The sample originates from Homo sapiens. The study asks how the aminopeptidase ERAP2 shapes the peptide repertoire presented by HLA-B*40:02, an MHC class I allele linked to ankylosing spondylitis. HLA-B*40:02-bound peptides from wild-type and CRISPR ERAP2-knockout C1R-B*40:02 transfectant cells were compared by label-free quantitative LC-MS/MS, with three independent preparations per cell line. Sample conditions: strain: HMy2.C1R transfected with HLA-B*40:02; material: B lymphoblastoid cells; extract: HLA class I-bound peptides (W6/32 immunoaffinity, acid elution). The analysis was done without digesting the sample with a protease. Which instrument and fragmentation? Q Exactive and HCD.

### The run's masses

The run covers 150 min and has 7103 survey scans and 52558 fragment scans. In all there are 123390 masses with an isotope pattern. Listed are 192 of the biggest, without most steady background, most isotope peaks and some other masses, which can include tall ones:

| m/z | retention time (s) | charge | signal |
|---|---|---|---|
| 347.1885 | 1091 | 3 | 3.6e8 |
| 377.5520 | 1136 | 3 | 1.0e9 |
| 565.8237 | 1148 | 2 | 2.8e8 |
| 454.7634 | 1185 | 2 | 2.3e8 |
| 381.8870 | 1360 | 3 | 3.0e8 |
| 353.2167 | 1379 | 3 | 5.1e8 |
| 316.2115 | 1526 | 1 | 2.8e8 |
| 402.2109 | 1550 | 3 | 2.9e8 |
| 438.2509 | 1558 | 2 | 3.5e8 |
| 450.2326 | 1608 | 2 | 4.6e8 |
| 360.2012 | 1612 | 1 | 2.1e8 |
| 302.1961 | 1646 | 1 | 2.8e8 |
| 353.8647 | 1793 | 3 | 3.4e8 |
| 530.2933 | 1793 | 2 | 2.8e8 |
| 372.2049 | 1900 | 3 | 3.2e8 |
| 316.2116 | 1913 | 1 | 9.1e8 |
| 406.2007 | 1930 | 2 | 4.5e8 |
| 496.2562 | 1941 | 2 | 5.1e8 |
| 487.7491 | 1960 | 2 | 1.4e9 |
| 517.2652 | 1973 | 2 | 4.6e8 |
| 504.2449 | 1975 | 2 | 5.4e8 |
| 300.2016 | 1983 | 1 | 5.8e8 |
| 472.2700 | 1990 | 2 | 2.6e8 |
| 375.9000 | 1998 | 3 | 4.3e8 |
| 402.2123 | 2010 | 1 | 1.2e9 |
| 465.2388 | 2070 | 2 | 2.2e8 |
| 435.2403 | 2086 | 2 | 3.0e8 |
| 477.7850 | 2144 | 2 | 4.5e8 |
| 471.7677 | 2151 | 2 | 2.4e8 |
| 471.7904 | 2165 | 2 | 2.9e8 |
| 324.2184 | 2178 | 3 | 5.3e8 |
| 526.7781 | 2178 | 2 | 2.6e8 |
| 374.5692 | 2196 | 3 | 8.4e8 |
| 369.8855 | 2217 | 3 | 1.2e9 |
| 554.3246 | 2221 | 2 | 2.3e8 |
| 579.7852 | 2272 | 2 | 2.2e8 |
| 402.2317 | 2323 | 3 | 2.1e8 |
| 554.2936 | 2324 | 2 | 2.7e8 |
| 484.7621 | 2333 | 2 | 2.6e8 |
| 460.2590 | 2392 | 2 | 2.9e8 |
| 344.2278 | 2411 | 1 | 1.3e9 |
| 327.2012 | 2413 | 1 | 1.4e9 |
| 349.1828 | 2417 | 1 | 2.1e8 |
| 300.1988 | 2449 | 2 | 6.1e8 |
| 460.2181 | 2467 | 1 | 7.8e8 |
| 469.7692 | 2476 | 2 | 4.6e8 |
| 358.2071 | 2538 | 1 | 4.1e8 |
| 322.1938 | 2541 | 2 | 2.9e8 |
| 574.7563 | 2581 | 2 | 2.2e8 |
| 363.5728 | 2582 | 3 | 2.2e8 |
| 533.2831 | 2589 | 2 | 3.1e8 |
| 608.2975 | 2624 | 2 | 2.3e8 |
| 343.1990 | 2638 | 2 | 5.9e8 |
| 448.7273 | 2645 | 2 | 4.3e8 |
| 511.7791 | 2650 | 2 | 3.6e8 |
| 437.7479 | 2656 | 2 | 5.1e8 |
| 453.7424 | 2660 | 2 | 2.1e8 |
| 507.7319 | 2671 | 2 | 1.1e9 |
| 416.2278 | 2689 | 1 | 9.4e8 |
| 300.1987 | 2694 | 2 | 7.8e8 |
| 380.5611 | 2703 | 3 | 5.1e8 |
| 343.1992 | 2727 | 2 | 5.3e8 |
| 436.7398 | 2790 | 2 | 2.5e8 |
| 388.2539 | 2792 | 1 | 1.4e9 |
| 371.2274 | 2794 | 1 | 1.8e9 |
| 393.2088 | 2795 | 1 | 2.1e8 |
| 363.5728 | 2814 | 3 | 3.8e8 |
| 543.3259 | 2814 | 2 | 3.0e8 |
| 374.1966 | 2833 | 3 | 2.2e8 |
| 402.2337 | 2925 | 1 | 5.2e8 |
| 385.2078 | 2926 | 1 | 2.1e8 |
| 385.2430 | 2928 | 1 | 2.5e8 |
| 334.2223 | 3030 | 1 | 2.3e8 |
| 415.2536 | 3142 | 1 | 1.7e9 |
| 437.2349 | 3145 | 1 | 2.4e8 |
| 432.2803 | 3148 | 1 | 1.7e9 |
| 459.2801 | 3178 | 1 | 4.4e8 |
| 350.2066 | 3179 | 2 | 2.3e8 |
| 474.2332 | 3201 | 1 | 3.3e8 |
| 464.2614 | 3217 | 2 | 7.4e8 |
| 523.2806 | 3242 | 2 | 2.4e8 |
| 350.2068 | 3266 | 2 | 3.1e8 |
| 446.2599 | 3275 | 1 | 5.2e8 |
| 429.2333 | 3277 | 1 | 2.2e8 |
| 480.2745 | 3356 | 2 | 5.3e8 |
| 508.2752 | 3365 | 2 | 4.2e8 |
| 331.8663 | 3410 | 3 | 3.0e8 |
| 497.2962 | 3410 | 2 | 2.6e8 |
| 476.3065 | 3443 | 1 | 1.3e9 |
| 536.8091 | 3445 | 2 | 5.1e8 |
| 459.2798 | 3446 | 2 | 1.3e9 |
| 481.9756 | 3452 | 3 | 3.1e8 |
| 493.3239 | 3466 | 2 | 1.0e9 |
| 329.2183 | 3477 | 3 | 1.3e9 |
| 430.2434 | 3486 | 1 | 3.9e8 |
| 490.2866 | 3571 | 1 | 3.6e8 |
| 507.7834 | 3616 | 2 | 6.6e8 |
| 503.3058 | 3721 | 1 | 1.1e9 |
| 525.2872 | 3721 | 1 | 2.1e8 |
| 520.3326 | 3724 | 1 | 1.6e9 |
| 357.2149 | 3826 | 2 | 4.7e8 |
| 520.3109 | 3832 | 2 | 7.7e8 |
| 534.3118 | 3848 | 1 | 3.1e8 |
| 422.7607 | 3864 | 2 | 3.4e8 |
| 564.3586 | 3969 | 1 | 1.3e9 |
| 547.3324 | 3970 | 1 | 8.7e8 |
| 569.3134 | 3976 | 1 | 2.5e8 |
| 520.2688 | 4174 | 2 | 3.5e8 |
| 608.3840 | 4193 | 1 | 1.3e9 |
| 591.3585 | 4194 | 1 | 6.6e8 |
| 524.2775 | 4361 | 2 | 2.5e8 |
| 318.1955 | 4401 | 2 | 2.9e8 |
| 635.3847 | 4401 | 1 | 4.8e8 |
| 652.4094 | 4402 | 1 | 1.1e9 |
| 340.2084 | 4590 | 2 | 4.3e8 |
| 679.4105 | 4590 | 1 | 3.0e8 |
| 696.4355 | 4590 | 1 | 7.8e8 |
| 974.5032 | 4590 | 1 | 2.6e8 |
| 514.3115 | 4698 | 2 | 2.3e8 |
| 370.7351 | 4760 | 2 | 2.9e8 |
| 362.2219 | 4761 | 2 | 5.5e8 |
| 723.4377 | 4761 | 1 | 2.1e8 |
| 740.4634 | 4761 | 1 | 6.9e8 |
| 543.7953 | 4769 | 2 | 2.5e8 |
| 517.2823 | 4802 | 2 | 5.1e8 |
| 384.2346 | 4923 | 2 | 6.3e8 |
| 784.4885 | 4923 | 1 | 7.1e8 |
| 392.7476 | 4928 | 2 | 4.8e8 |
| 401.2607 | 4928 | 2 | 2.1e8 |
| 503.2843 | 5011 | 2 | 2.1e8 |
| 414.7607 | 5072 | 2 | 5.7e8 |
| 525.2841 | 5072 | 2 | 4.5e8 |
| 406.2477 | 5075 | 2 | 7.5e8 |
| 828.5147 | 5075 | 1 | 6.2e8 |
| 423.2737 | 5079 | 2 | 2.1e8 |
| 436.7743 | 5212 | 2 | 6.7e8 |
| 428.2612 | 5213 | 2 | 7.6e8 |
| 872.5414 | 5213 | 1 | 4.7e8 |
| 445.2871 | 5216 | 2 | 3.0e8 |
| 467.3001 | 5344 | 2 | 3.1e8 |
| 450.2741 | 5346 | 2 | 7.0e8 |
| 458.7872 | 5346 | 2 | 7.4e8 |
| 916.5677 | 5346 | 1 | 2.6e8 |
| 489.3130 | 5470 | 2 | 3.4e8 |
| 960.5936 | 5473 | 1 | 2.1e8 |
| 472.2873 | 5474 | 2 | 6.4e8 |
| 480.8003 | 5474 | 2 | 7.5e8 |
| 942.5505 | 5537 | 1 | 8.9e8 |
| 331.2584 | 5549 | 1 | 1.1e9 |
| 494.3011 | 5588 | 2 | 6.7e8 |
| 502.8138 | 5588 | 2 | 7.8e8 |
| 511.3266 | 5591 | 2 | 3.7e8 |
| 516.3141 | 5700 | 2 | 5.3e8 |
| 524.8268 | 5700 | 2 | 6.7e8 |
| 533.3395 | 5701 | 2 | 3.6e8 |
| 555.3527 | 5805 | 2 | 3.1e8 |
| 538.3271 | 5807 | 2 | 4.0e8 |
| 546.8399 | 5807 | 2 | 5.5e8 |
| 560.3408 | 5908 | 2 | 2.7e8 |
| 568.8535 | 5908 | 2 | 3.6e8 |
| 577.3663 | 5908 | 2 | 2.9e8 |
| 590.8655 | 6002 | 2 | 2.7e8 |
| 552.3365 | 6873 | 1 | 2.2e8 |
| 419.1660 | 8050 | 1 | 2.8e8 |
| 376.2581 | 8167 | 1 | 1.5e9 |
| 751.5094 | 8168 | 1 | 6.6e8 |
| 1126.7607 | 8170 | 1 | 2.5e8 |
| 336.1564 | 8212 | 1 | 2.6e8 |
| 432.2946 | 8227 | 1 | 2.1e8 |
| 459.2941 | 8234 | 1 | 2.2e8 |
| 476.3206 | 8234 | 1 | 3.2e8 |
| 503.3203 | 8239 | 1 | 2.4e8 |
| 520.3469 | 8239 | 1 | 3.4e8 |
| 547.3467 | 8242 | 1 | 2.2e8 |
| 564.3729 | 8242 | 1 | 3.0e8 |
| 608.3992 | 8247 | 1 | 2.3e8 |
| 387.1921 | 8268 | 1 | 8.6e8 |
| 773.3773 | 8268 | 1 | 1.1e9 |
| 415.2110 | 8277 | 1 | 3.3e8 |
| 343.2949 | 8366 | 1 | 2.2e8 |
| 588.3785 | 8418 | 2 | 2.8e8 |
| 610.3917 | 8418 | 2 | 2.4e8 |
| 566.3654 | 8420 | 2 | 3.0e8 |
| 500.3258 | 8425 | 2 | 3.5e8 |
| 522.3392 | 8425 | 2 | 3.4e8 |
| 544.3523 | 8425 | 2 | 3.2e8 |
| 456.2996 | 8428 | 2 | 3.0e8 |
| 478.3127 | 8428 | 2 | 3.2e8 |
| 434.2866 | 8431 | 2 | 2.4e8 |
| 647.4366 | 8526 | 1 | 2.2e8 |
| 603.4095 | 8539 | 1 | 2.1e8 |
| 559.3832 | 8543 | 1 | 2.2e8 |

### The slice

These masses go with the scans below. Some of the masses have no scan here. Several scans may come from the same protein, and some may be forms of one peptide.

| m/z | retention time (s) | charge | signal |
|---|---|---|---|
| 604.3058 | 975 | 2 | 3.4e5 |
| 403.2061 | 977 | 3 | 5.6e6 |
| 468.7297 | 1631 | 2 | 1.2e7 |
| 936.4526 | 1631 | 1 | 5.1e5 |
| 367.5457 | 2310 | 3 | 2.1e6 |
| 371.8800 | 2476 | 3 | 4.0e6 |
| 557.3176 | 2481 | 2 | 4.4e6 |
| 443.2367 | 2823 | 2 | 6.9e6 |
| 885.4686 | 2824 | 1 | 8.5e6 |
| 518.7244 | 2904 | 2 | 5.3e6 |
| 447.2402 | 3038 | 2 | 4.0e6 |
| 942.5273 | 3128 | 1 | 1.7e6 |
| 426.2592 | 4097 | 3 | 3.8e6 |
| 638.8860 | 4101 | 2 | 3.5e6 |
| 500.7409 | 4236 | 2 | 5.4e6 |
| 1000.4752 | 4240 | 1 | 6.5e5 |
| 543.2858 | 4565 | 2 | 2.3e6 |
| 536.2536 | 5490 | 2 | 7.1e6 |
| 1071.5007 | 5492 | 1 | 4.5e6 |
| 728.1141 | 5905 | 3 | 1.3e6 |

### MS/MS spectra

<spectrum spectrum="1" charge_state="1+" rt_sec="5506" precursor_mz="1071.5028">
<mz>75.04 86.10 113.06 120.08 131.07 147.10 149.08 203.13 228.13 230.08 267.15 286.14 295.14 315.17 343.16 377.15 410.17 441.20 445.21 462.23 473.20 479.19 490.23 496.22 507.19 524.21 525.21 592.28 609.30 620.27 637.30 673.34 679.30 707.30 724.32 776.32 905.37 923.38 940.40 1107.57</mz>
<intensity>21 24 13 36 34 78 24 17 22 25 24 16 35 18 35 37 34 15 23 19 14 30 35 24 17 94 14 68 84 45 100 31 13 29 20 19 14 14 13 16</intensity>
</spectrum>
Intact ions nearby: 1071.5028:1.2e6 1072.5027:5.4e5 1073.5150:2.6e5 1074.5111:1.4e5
Explained peaks: 295.14 b2 +FF, 410.17 b3 +D, 524.21 b4 +N, 637.30 b5 +I, 724.32 b6 +S, 940.40 b8 +SE, 507.19 b4-NH3, 620.27 b5-NH3, 707.30 b6-NH3, 923.38 b8-NH3, 267.15 a2, 496.22 a4, 609.30 a5, 315.17 int NIS, 343.16 int DNI, 377.15 int FDN, 490.23 int FDNI, 86.10 imm. L/I, 120.08 imm. F
Top candidate: FFDNISSEL, probability 0.95
Source protein: Protein LSM14 homolog B (LSM14B, Q9BX40)

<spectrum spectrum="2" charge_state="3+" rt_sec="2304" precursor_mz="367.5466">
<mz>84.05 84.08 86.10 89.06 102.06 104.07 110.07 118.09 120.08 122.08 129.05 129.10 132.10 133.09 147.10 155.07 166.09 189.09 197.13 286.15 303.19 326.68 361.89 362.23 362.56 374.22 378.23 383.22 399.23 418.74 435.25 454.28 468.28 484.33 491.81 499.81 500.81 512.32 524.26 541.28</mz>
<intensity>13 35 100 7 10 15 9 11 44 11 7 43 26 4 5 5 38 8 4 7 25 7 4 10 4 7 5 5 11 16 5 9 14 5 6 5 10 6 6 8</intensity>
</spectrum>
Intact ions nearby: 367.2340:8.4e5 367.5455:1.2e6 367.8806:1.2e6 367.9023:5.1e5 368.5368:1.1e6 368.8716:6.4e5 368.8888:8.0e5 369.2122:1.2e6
Explained peaks: 166.09 y1 +F, 286.15 b2 +RE, 524.26 b4 +TH, 326.68 b5^2 +K, 383.22 b6^2 +I, 418.74 b7^2 +A, 468.28 b8^2 +V, 399.23 y7-H2O^2, 374.22 b6-H2O^2, 84.05 imm. E-H2O, 84.08 imm. K-NH3, 86.10 imm. L/I, 102.06 imm. E, 110.07 imm. H, 120.08 imm. F
Top candidate: RETHKIAVF, probability 0.99
Source protein: Ral GTPase-activating protein subunit alpha-1 (RALGAPA1, Q6GYQ0) (or a close relative)

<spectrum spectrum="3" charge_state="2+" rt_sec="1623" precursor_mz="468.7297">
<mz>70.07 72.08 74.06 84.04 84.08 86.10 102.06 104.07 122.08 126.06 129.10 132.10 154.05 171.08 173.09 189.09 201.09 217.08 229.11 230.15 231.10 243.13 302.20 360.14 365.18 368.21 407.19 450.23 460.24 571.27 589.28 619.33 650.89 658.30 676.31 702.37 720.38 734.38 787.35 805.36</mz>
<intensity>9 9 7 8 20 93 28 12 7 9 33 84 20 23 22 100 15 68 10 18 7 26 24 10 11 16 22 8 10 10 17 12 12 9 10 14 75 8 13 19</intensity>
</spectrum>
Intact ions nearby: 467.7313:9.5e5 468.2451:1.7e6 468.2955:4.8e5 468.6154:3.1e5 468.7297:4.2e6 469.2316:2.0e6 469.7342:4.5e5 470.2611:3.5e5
Explained peaks: 132.10 y1 +L, 619.33 y5, 720.38 y6 +T, 217.08 b2 +SE, 676.31 b6, 805.36 b7 +E, 243.13 y2-H2O, 702.37 y6-H2O, 658.30 b6-H2O, 787.35 b7-H2O, 189.09 a2, 230.15 int TK, 231.10 int ET, 360.14 int TEE, 74.06 imm. T, 84.04 imm. E-H2O, 84.08 imm. K-NH3, 86.10 imm. L/I, 102.06 imm. E
Top candidate: SETKTEEL, probability 0.99
Source protein: Ras GTPase-activating protein-binding protein 2 (G3BP2, Q9UN86)

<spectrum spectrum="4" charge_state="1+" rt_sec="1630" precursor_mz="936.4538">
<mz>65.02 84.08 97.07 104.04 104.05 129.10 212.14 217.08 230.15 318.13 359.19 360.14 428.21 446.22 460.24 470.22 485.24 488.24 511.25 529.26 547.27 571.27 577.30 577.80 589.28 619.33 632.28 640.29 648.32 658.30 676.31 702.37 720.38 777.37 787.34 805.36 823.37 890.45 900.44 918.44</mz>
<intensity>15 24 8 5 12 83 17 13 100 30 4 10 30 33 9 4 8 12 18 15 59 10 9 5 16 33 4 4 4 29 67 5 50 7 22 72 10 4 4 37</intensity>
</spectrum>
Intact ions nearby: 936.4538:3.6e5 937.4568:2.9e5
Same neutral mass as scan 3, at another charge and at about the same time. Shared peaks include scan 3's b2, b6, b7, y5 and y6.
Explained peaks: 619.33 y5, 720.38 y6 +T, 217.08 b2 +SE, 318.13 b3 +T, 446.22 b4 +K, 547.27 b5 +T, 676.31 b6 +E, 805.36 b7 +E, 702.37 y6-H2O, 428.21 b4-H2O, 529.26 b5-H2O, 658.30 b6-H2O, 787.34 b7-H2O, 648.32 a6, 777.37 a7, 918.44 prec-H2O, 212.14 int TK-H2O, 230.15 int TK, 359.19 int ETK, 360.14 int TEE, 460.24 int ETKT, 488.24 int KTEE, 84.08 imm. K-NH3
Top candidate: SETKTEEL, probability 0.99
Source protein: Ras GTPase-activating protein-binding protein 2 (G3BP2, Q9UN86)

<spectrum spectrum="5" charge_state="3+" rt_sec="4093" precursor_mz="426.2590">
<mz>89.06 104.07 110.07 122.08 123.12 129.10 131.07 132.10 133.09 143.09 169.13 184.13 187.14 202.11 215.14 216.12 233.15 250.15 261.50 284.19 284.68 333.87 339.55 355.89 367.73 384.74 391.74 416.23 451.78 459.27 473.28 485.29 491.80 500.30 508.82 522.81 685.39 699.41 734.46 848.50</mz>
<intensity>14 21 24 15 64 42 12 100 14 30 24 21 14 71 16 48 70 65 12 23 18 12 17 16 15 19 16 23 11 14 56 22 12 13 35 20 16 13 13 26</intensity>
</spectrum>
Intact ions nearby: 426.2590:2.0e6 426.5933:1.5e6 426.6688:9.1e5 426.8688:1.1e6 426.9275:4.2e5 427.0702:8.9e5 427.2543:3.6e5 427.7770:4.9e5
Explained peaks: 132.10 y1 +L, 233.15 y2 +T, 734.46 b6, 367.73 b6^2, 848.50 b7 +N, 473.28 b8^2 +P, 522.81 b9^2 +V, 215.14 y2-H2O, 110.07 imm. H
Top candidate: KELILHNPVTL, probability 0.99
Source protein: Probable ATP-dependent RNA helicase DDX56 (DDX56, Q9NY93)

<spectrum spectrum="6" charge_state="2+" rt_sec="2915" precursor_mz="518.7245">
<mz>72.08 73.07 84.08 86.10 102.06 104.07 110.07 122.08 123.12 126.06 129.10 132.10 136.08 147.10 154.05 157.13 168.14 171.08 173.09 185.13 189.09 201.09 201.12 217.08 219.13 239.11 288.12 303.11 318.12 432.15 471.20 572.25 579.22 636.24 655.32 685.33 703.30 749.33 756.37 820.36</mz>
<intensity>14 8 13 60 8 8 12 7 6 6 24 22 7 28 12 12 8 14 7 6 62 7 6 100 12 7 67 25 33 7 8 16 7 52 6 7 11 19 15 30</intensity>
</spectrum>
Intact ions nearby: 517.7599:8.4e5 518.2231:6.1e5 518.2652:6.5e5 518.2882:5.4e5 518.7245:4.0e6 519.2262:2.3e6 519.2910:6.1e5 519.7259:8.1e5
Explained peaks: 303.11 y2 +HM[Oxidation], 432.15 y3 +E, 579.22 y4 +F, 636.24 y5 +G, 749.33 y6 +L, 820.36 y7 +A, 217.08 b2 +SE, 288.12 b3 +A, 239.11 y2-CH4SO, 572.25 y5-CH4SO, 685.33 y6-CH4SO, 756.37 y7-CH4SO, 189.09 a2, 157.13 int AL-CO, 173.09 int EA-CO, 185.13 int AL, 201.09 int EA, 471.20 int GFEH, 86.10 imm. L/I, 102.06 imm. E, 110.07 imm. H
Top candidate: SEALGFEHM[Oxidation], probability 0.99
Source protein: Probable ATP-dependent RNA helicase DDX56 (DDX56, Q9NY93)

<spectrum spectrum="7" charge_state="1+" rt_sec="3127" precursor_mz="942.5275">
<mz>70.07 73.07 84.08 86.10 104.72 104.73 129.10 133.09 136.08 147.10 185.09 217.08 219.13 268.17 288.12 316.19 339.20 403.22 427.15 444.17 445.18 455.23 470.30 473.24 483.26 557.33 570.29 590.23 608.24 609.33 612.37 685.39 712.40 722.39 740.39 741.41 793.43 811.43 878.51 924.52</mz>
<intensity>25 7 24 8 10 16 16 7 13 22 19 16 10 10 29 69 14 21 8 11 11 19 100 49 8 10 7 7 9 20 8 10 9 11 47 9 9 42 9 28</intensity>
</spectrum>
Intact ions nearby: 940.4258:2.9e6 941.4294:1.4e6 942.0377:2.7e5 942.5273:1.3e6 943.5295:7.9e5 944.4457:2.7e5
Explained peaks: 470.30 y5, 557.33 y6 +S, 685.39 y8 +AG, 473.24 b5, 570.29 b6 +P, 740.39 b8 +GL, 811.43 b9 +A, 455.23 b5-H2O, 722.39 b8-H2O, 793.43 b9-H2O, 712.40 a8, 924.52 prec-H2O, 185.09 int SP, 268.17 int PGL, 339.20 int PGLA, 70.07 imm. P, 84.08 imm. K-NH3, 86.10 imm. L/I
Top candidate: KEAGSPGLAL, probability 0.99
Source protein: Large neutral amino acids transporter small subunit 1 (SLC7A5, Q01650) (or a close relative)

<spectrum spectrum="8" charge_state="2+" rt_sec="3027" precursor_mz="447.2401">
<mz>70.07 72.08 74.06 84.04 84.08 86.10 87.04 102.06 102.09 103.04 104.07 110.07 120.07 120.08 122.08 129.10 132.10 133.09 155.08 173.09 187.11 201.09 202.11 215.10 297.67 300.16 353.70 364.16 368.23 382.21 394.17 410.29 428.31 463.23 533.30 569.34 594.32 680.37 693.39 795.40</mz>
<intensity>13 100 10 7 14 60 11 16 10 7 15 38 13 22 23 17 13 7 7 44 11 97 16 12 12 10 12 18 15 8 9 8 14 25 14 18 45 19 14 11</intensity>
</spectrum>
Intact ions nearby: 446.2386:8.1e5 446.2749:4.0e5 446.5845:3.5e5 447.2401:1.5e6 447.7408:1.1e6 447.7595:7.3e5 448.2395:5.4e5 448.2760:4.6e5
Explained peaks: 132.10 y1 +L, 368.23 y3 +HV, 594.32 y5 +PE, 297.67 y5^2, 693.39 y6 +V, 201.09 b2 +AE, 300.16 b3 +V, 173.09 a2, 364.16 int PEH, 463.23 int VPEH, 70.07 imm. P, 72.08 imm. V, 84.04 imm. E-H2O, 86.10 imm. L/I, 102.06 imm. E, 110.07 imm. H
Top candidate: AEVPEHVL, probability 0.85
Source protein: PR domain zinc finger protein 2 (PRDM2, Q13029)

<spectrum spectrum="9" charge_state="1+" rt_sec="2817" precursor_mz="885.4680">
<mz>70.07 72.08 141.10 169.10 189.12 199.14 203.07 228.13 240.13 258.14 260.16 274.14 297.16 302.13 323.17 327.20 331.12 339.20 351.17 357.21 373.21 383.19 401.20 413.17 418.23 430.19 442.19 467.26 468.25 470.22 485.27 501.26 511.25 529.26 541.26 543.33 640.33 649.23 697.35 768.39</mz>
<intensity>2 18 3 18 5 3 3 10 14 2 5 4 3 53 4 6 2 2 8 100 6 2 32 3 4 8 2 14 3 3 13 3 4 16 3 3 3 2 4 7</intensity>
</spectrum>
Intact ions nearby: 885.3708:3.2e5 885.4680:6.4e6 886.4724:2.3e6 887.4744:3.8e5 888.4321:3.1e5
Explained peaks: 189.12 y2 +AV, 260.16 y3 +A, 357.21 y4 +P, 485.27 y5 +Q, 203.07 b2 +SD, 302.13 b3 +V, 401.20 b4 +V, 529.26 b5 +Q, 697.35 b7 +PA, 768.39 b8 +A, 339.20 y4-H2O, 468.25 y5-NH3, 383.19 b4-H2O, 511.25 b5-H2O, 274.14 a3, 373.21 a4, 501.26 a5, 141.10 int PA-CO, 169.10 int PA, 199.14 int VV, 228.13 int VQ, 240.13 int PAA, 297.16 int QPA, 327.20 int VVQ, 70.07 imm. P, 72.08 imm. V
Top candidate: SDVVQPAAV, probability 0.99
Source protein: Protein LSM14 homolog B (LSM14B, Q9BX40)

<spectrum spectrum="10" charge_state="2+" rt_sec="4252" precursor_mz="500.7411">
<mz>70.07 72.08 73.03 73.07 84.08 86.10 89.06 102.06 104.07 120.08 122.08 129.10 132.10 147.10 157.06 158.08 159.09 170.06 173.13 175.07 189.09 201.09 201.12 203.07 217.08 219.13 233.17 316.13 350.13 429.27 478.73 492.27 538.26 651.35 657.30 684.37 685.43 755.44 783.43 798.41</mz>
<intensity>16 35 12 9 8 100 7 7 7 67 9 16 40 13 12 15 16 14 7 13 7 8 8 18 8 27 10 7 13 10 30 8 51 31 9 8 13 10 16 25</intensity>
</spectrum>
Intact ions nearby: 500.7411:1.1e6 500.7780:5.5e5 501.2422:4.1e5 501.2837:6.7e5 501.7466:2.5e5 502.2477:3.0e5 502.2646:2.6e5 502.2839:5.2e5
Explained peaks: 538.26 y4, 651.35 y5 +I, 798.41 y6 +F, 203.07 b2 +SD, 350.13 b3 +F, 175.07 a2, 86.10 imm. L/I, 120.08 imm. F
Top candidate: SDFITRDF, probability 0.90
Source protein: Translation initiation factor eIF2 assembly protein (CDC123, O75794)

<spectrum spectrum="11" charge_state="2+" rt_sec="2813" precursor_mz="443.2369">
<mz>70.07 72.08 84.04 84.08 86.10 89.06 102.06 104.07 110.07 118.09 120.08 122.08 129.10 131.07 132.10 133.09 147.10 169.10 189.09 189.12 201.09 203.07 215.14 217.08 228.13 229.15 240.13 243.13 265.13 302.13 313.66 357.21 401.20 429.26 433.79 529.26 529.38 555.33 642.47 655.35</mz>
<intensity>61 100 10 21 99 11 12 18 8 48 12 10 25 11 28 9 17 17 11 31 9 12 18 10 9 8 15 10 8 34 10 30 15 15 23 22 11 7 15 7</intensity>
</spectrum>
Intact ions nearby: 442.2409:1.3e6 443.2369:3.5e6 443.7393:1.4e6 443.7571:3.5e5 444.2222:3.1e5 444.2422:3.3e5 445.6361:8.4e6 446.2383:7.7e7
Same neutral mass as scan 9, at another charge and at about the same time. Shared peaks include scan 9's b2, b3, b4, b5, y2 and y4.
Explained peaks: 118.09 y1 +V, 189.12 y2 +A, 357.21 y4 +PA, 203.07 b2 +SD, 302.13 b3 +V, 401.20 b4 +V, 529.26 b5 +Q, 169.10 int PA, 228.13 int VQ, 240.13 int PAA, 70.07 imm. P, 72.08 imm. V, 84.04 imm. Q-NH3
Top candidate: SDVVQPAAV, probability 0.99
Source protein: Protein LSM14 homolog B (LSM14B, Q9BX40)

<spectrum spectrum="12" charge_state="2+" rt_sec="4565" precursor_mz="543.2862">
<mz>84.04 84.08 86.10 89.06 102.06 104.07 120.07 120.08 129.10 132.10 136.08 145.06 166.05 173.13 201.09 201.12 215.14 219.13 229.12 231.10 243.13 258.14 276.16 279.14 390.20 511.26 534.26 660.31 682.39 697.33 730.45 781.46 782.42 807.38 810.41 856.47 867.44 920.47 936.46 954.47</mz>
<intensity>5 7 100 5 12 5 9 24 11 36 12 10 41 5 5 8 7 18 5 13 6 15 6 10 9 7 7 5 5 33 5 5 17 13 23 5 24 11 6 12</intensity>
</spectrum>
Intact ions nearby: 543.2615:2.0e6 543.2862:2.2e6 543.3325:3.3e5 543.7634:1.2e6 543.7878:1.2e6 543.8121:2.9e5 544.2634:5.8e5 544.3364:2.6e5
Explained peaks: 132.10 y1 +L, 219.13 y2 +S, 276.16 y3 +G, 534.26 b4, 697.33 b5 +Y, 810.41 b6 +I, 867.44 b7 +G, 954.47 b8 +S, 201.12 y2-H2O, 258.14 y3-H2O, 936.46 b8-H2O, 782.42 a6, 145.06 int GS, 84.04 imm. E-H2O, 86.10 imm. L/I, 102.06 imm. E, 120.08 imm. F, 136.08 imm. Y
Top candidate: REFTYIGSL, probability 0.99
Source protein: PR domain zinc finger protein 2 (PRDM2, Q13029)

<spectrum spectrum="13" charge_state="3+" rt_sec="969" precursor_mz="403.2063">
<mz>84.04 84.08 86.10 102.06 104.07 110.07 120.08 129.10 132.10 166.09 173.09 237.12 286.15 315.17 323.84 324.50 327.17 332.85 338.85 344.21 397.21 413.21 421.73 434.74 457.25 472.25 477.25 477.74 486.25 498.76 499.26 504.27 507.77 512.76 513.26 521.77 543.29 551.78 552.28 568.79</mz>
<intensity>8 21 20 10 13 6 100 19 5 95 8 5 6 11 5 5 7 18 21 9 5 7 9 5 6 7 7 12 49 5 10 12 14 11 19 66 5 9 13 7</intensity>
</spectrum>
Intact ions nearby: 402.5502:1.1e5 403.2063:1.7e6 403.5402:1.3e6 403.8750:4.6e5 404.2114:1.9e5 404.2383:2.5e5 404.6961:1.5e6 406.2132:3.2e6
Explained peaks: 166.09 y1 +F, 237.12 y2 +A, 286.15 b2 +RE, 543.29 b4 +KE, 421.73 b7^2 +KGN, 486.25 b8^2 +E, 521.77 b9^2 +A, 413.21 b7-NH3^2, 477.25 b8-H2O^2, 477.74 b8-NH3^2, 512.76 b9-H2O^2, 513.26 b9-NH3^2, 397.21 prec-H2O^3, 315.17 int EKG, 84.04 imm. E-H2O, 84.08 imm. K-NH3, 102.06 imm. E, 120.08 imm. F
Top candidate: REKEKGNEAF, probability 0.99
Source protein: Sperm-associated antigen 1 (SPAG1, Q07617)

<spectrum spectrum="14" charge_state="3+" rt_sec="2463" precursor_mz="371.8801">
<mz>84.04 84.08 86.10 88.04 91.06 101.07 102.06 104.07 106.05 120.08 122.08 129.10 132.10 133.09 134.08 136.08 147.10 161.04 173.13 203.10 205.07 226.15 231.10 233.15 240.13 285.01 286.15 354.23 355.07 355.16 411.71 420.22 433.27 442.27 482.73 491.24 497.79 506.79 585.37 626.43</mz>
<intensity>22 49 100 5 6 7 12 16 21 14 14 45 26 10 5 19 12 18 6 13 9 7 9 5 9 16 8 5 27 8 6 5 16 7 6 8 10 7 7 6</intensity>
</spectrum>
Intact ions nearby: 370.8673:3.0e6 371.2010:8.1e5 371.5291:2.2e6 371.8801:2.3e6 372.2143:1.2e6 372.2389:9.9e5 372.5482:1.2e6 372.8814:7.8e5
Explained peaks: 132.10 y1 +L, 626.43 y5, 442.27 y7^2 +EQ, 506.79 y8^2 +E, 231.10 b2 +TE, 433.27 y7-H2O^2, 497.79 y8-H2O^2, 203.10 a2, 84.04 imm. E-H2O, 84.08 imm. K-NH3, 86.10 imm. L/I, 101.07 imm. Q, 102.06 imm. E
Top candidate: TEEQLRPKL, probability 0.99
Source protein: E3 ubiquitin-protein ligase TRIM32 (TRIM32, Q13049)

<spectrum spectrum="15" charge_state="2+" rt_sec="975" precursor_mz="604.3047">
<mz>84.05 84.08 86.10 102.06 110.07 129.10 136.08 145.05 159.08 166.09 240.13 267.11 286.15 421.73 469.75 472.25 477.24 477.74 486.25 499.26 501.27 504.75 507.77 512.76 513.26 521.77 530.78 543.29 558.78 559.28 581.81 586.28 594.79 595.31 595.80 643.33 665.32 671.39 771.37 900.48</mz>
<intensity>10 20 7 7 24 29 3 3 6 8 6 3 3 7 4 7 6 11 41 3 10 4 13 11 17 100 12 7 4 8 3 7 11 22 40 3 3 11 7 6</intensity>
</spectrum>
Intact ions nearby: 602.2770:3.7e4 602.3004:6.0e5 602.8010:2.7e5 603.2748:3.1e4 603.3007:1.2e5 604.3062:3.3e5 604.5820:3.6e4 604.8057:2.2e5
The same neutral mass as scan 13, at another charge and at about the same time. Recurring here: scan 13's b2, b4, b7^2, b8^2, b9^2 and y1.
Explained peaks: 166.09 y1 +F, 665.32 y6, 286.15 b2 +RE, 543.29 b4 +KE, 671.39 b5 +K, 421.73 b7^2 +GN, 486.25 b8^2 +E, 521.77 b9^2 +A, 477.24 b8-H2O^2, 477.74 b8-NH3^2, 512.76 b9-H2O^2, 513.26 b9-NH3^2, 595.31 prec-H2O^2, 595.80 prec-NH3^2, 84.05 imm. E-H2O, 84.08 imm. K-NH3, 102.06 imm. E
Top candidate: REKEKGNEAF, probability 0.99
Source protein: Sperm-associated antigen 1 (SPAG1, Q07617)

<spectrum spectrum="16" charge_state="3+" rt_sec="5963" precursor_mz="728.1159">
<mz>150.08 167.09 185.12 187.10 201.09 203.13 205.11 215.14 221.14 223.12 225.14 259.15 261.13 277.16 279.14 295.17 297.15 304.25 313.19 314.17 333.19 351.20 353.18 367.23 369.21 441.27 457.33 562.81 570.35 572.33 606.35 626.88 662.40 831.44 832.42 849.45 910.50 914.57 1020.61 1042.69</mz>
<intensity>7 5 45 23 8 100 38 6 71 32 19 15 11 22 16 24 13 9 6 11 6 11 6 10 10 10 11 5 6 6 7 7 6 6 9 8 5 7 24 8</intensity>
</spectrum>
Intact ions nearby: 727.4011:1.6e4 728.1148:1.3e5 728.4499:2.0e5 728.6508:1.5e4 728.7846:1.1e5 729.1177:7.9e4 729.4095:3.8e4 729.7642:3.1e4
Explained peaks: no assignments
Top candidate: no confident match

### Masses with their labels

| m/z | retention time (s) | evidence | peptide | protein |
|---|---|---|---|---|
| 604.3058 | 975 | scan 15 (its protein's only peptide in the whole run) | REKEKGNEAF | SPAG1 (rests on one peptide) |
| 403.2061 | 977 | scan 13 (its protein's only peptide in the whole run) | REKEKGNEAF | SPAG1 (rests on one peptide) |
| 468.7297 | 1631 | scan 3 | SETKTEEL | G3BP2 |
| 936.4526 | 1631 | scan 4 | SETKTEEL | G3BP2 |
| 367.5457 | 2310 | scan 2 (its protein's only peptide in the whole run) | RETHKIAVF | RALGAPA1 (or a close relative) (rests on one peptide) |
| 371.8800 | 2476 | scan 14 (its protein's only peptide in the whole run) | TEEQLRPKL | TRIM32 (rests on one peptide) |
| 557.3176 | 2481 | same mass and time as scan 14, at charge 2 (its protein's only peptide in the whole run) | TEEQLRPKL | TRIM32 (rests on one peptide) |
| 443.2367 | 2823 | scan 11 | SDVVQPAAV | LSM14B |
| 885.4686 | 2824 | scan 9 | SDVVQPAAV | LSM14B |
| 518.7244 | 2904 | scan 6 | SEALGFEHM[Oxidation] | DDX56 |
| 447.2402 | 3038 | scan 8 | AEVPEHVL | PRDM2 |
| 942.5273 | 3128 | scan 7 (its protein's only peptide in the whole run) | KEAGSPGLAL | SLC7A5 (or a close relative) (rests on one peptide) |
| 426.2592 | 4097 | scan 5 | KELILHNPVTL | DDX56 |
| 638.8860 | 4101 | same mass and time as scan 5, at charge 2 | KELILHNPVTL | DDX56 |
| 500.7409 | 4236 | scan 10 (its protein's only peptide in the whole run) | SDFITRDF | CDC123 (rests on one peptide) |
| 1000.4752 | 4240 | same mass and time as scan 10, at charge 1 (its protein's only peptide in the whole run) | SDFITRDF | CDC123 (rests on one peptide) |
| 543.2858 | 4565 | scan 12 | REFTYIGSL | PRDM2 |
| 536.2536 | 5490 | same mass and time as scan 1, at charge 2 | FFDNISSEL | LSM14B |
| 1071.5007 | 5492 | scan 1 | FFDNISSEL | LSM14B |
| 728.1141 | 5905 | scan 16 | not assigned | - |

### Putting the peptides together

- Scans 1, 9 and 11: 2 peptides of Protein LSM14 homolog B (LSM14B, Q9BX40). These scans cover residues 198-206 and 318-326 of its 385 residues.
- Scans 5 and 6: 2 peptides of Probable ATP-dependent RNA helicase DDX56 (DDX56, Q9NY93). These scans cover residues 4-12 and 208-218 of its 547 residues.
- Scans 8 and 12: 2 peptides of PR domain zinc finger protein 2 (PRDM2, Q13029). These scans cover residues 16-23 and 1462-1470 of its 1718 residues.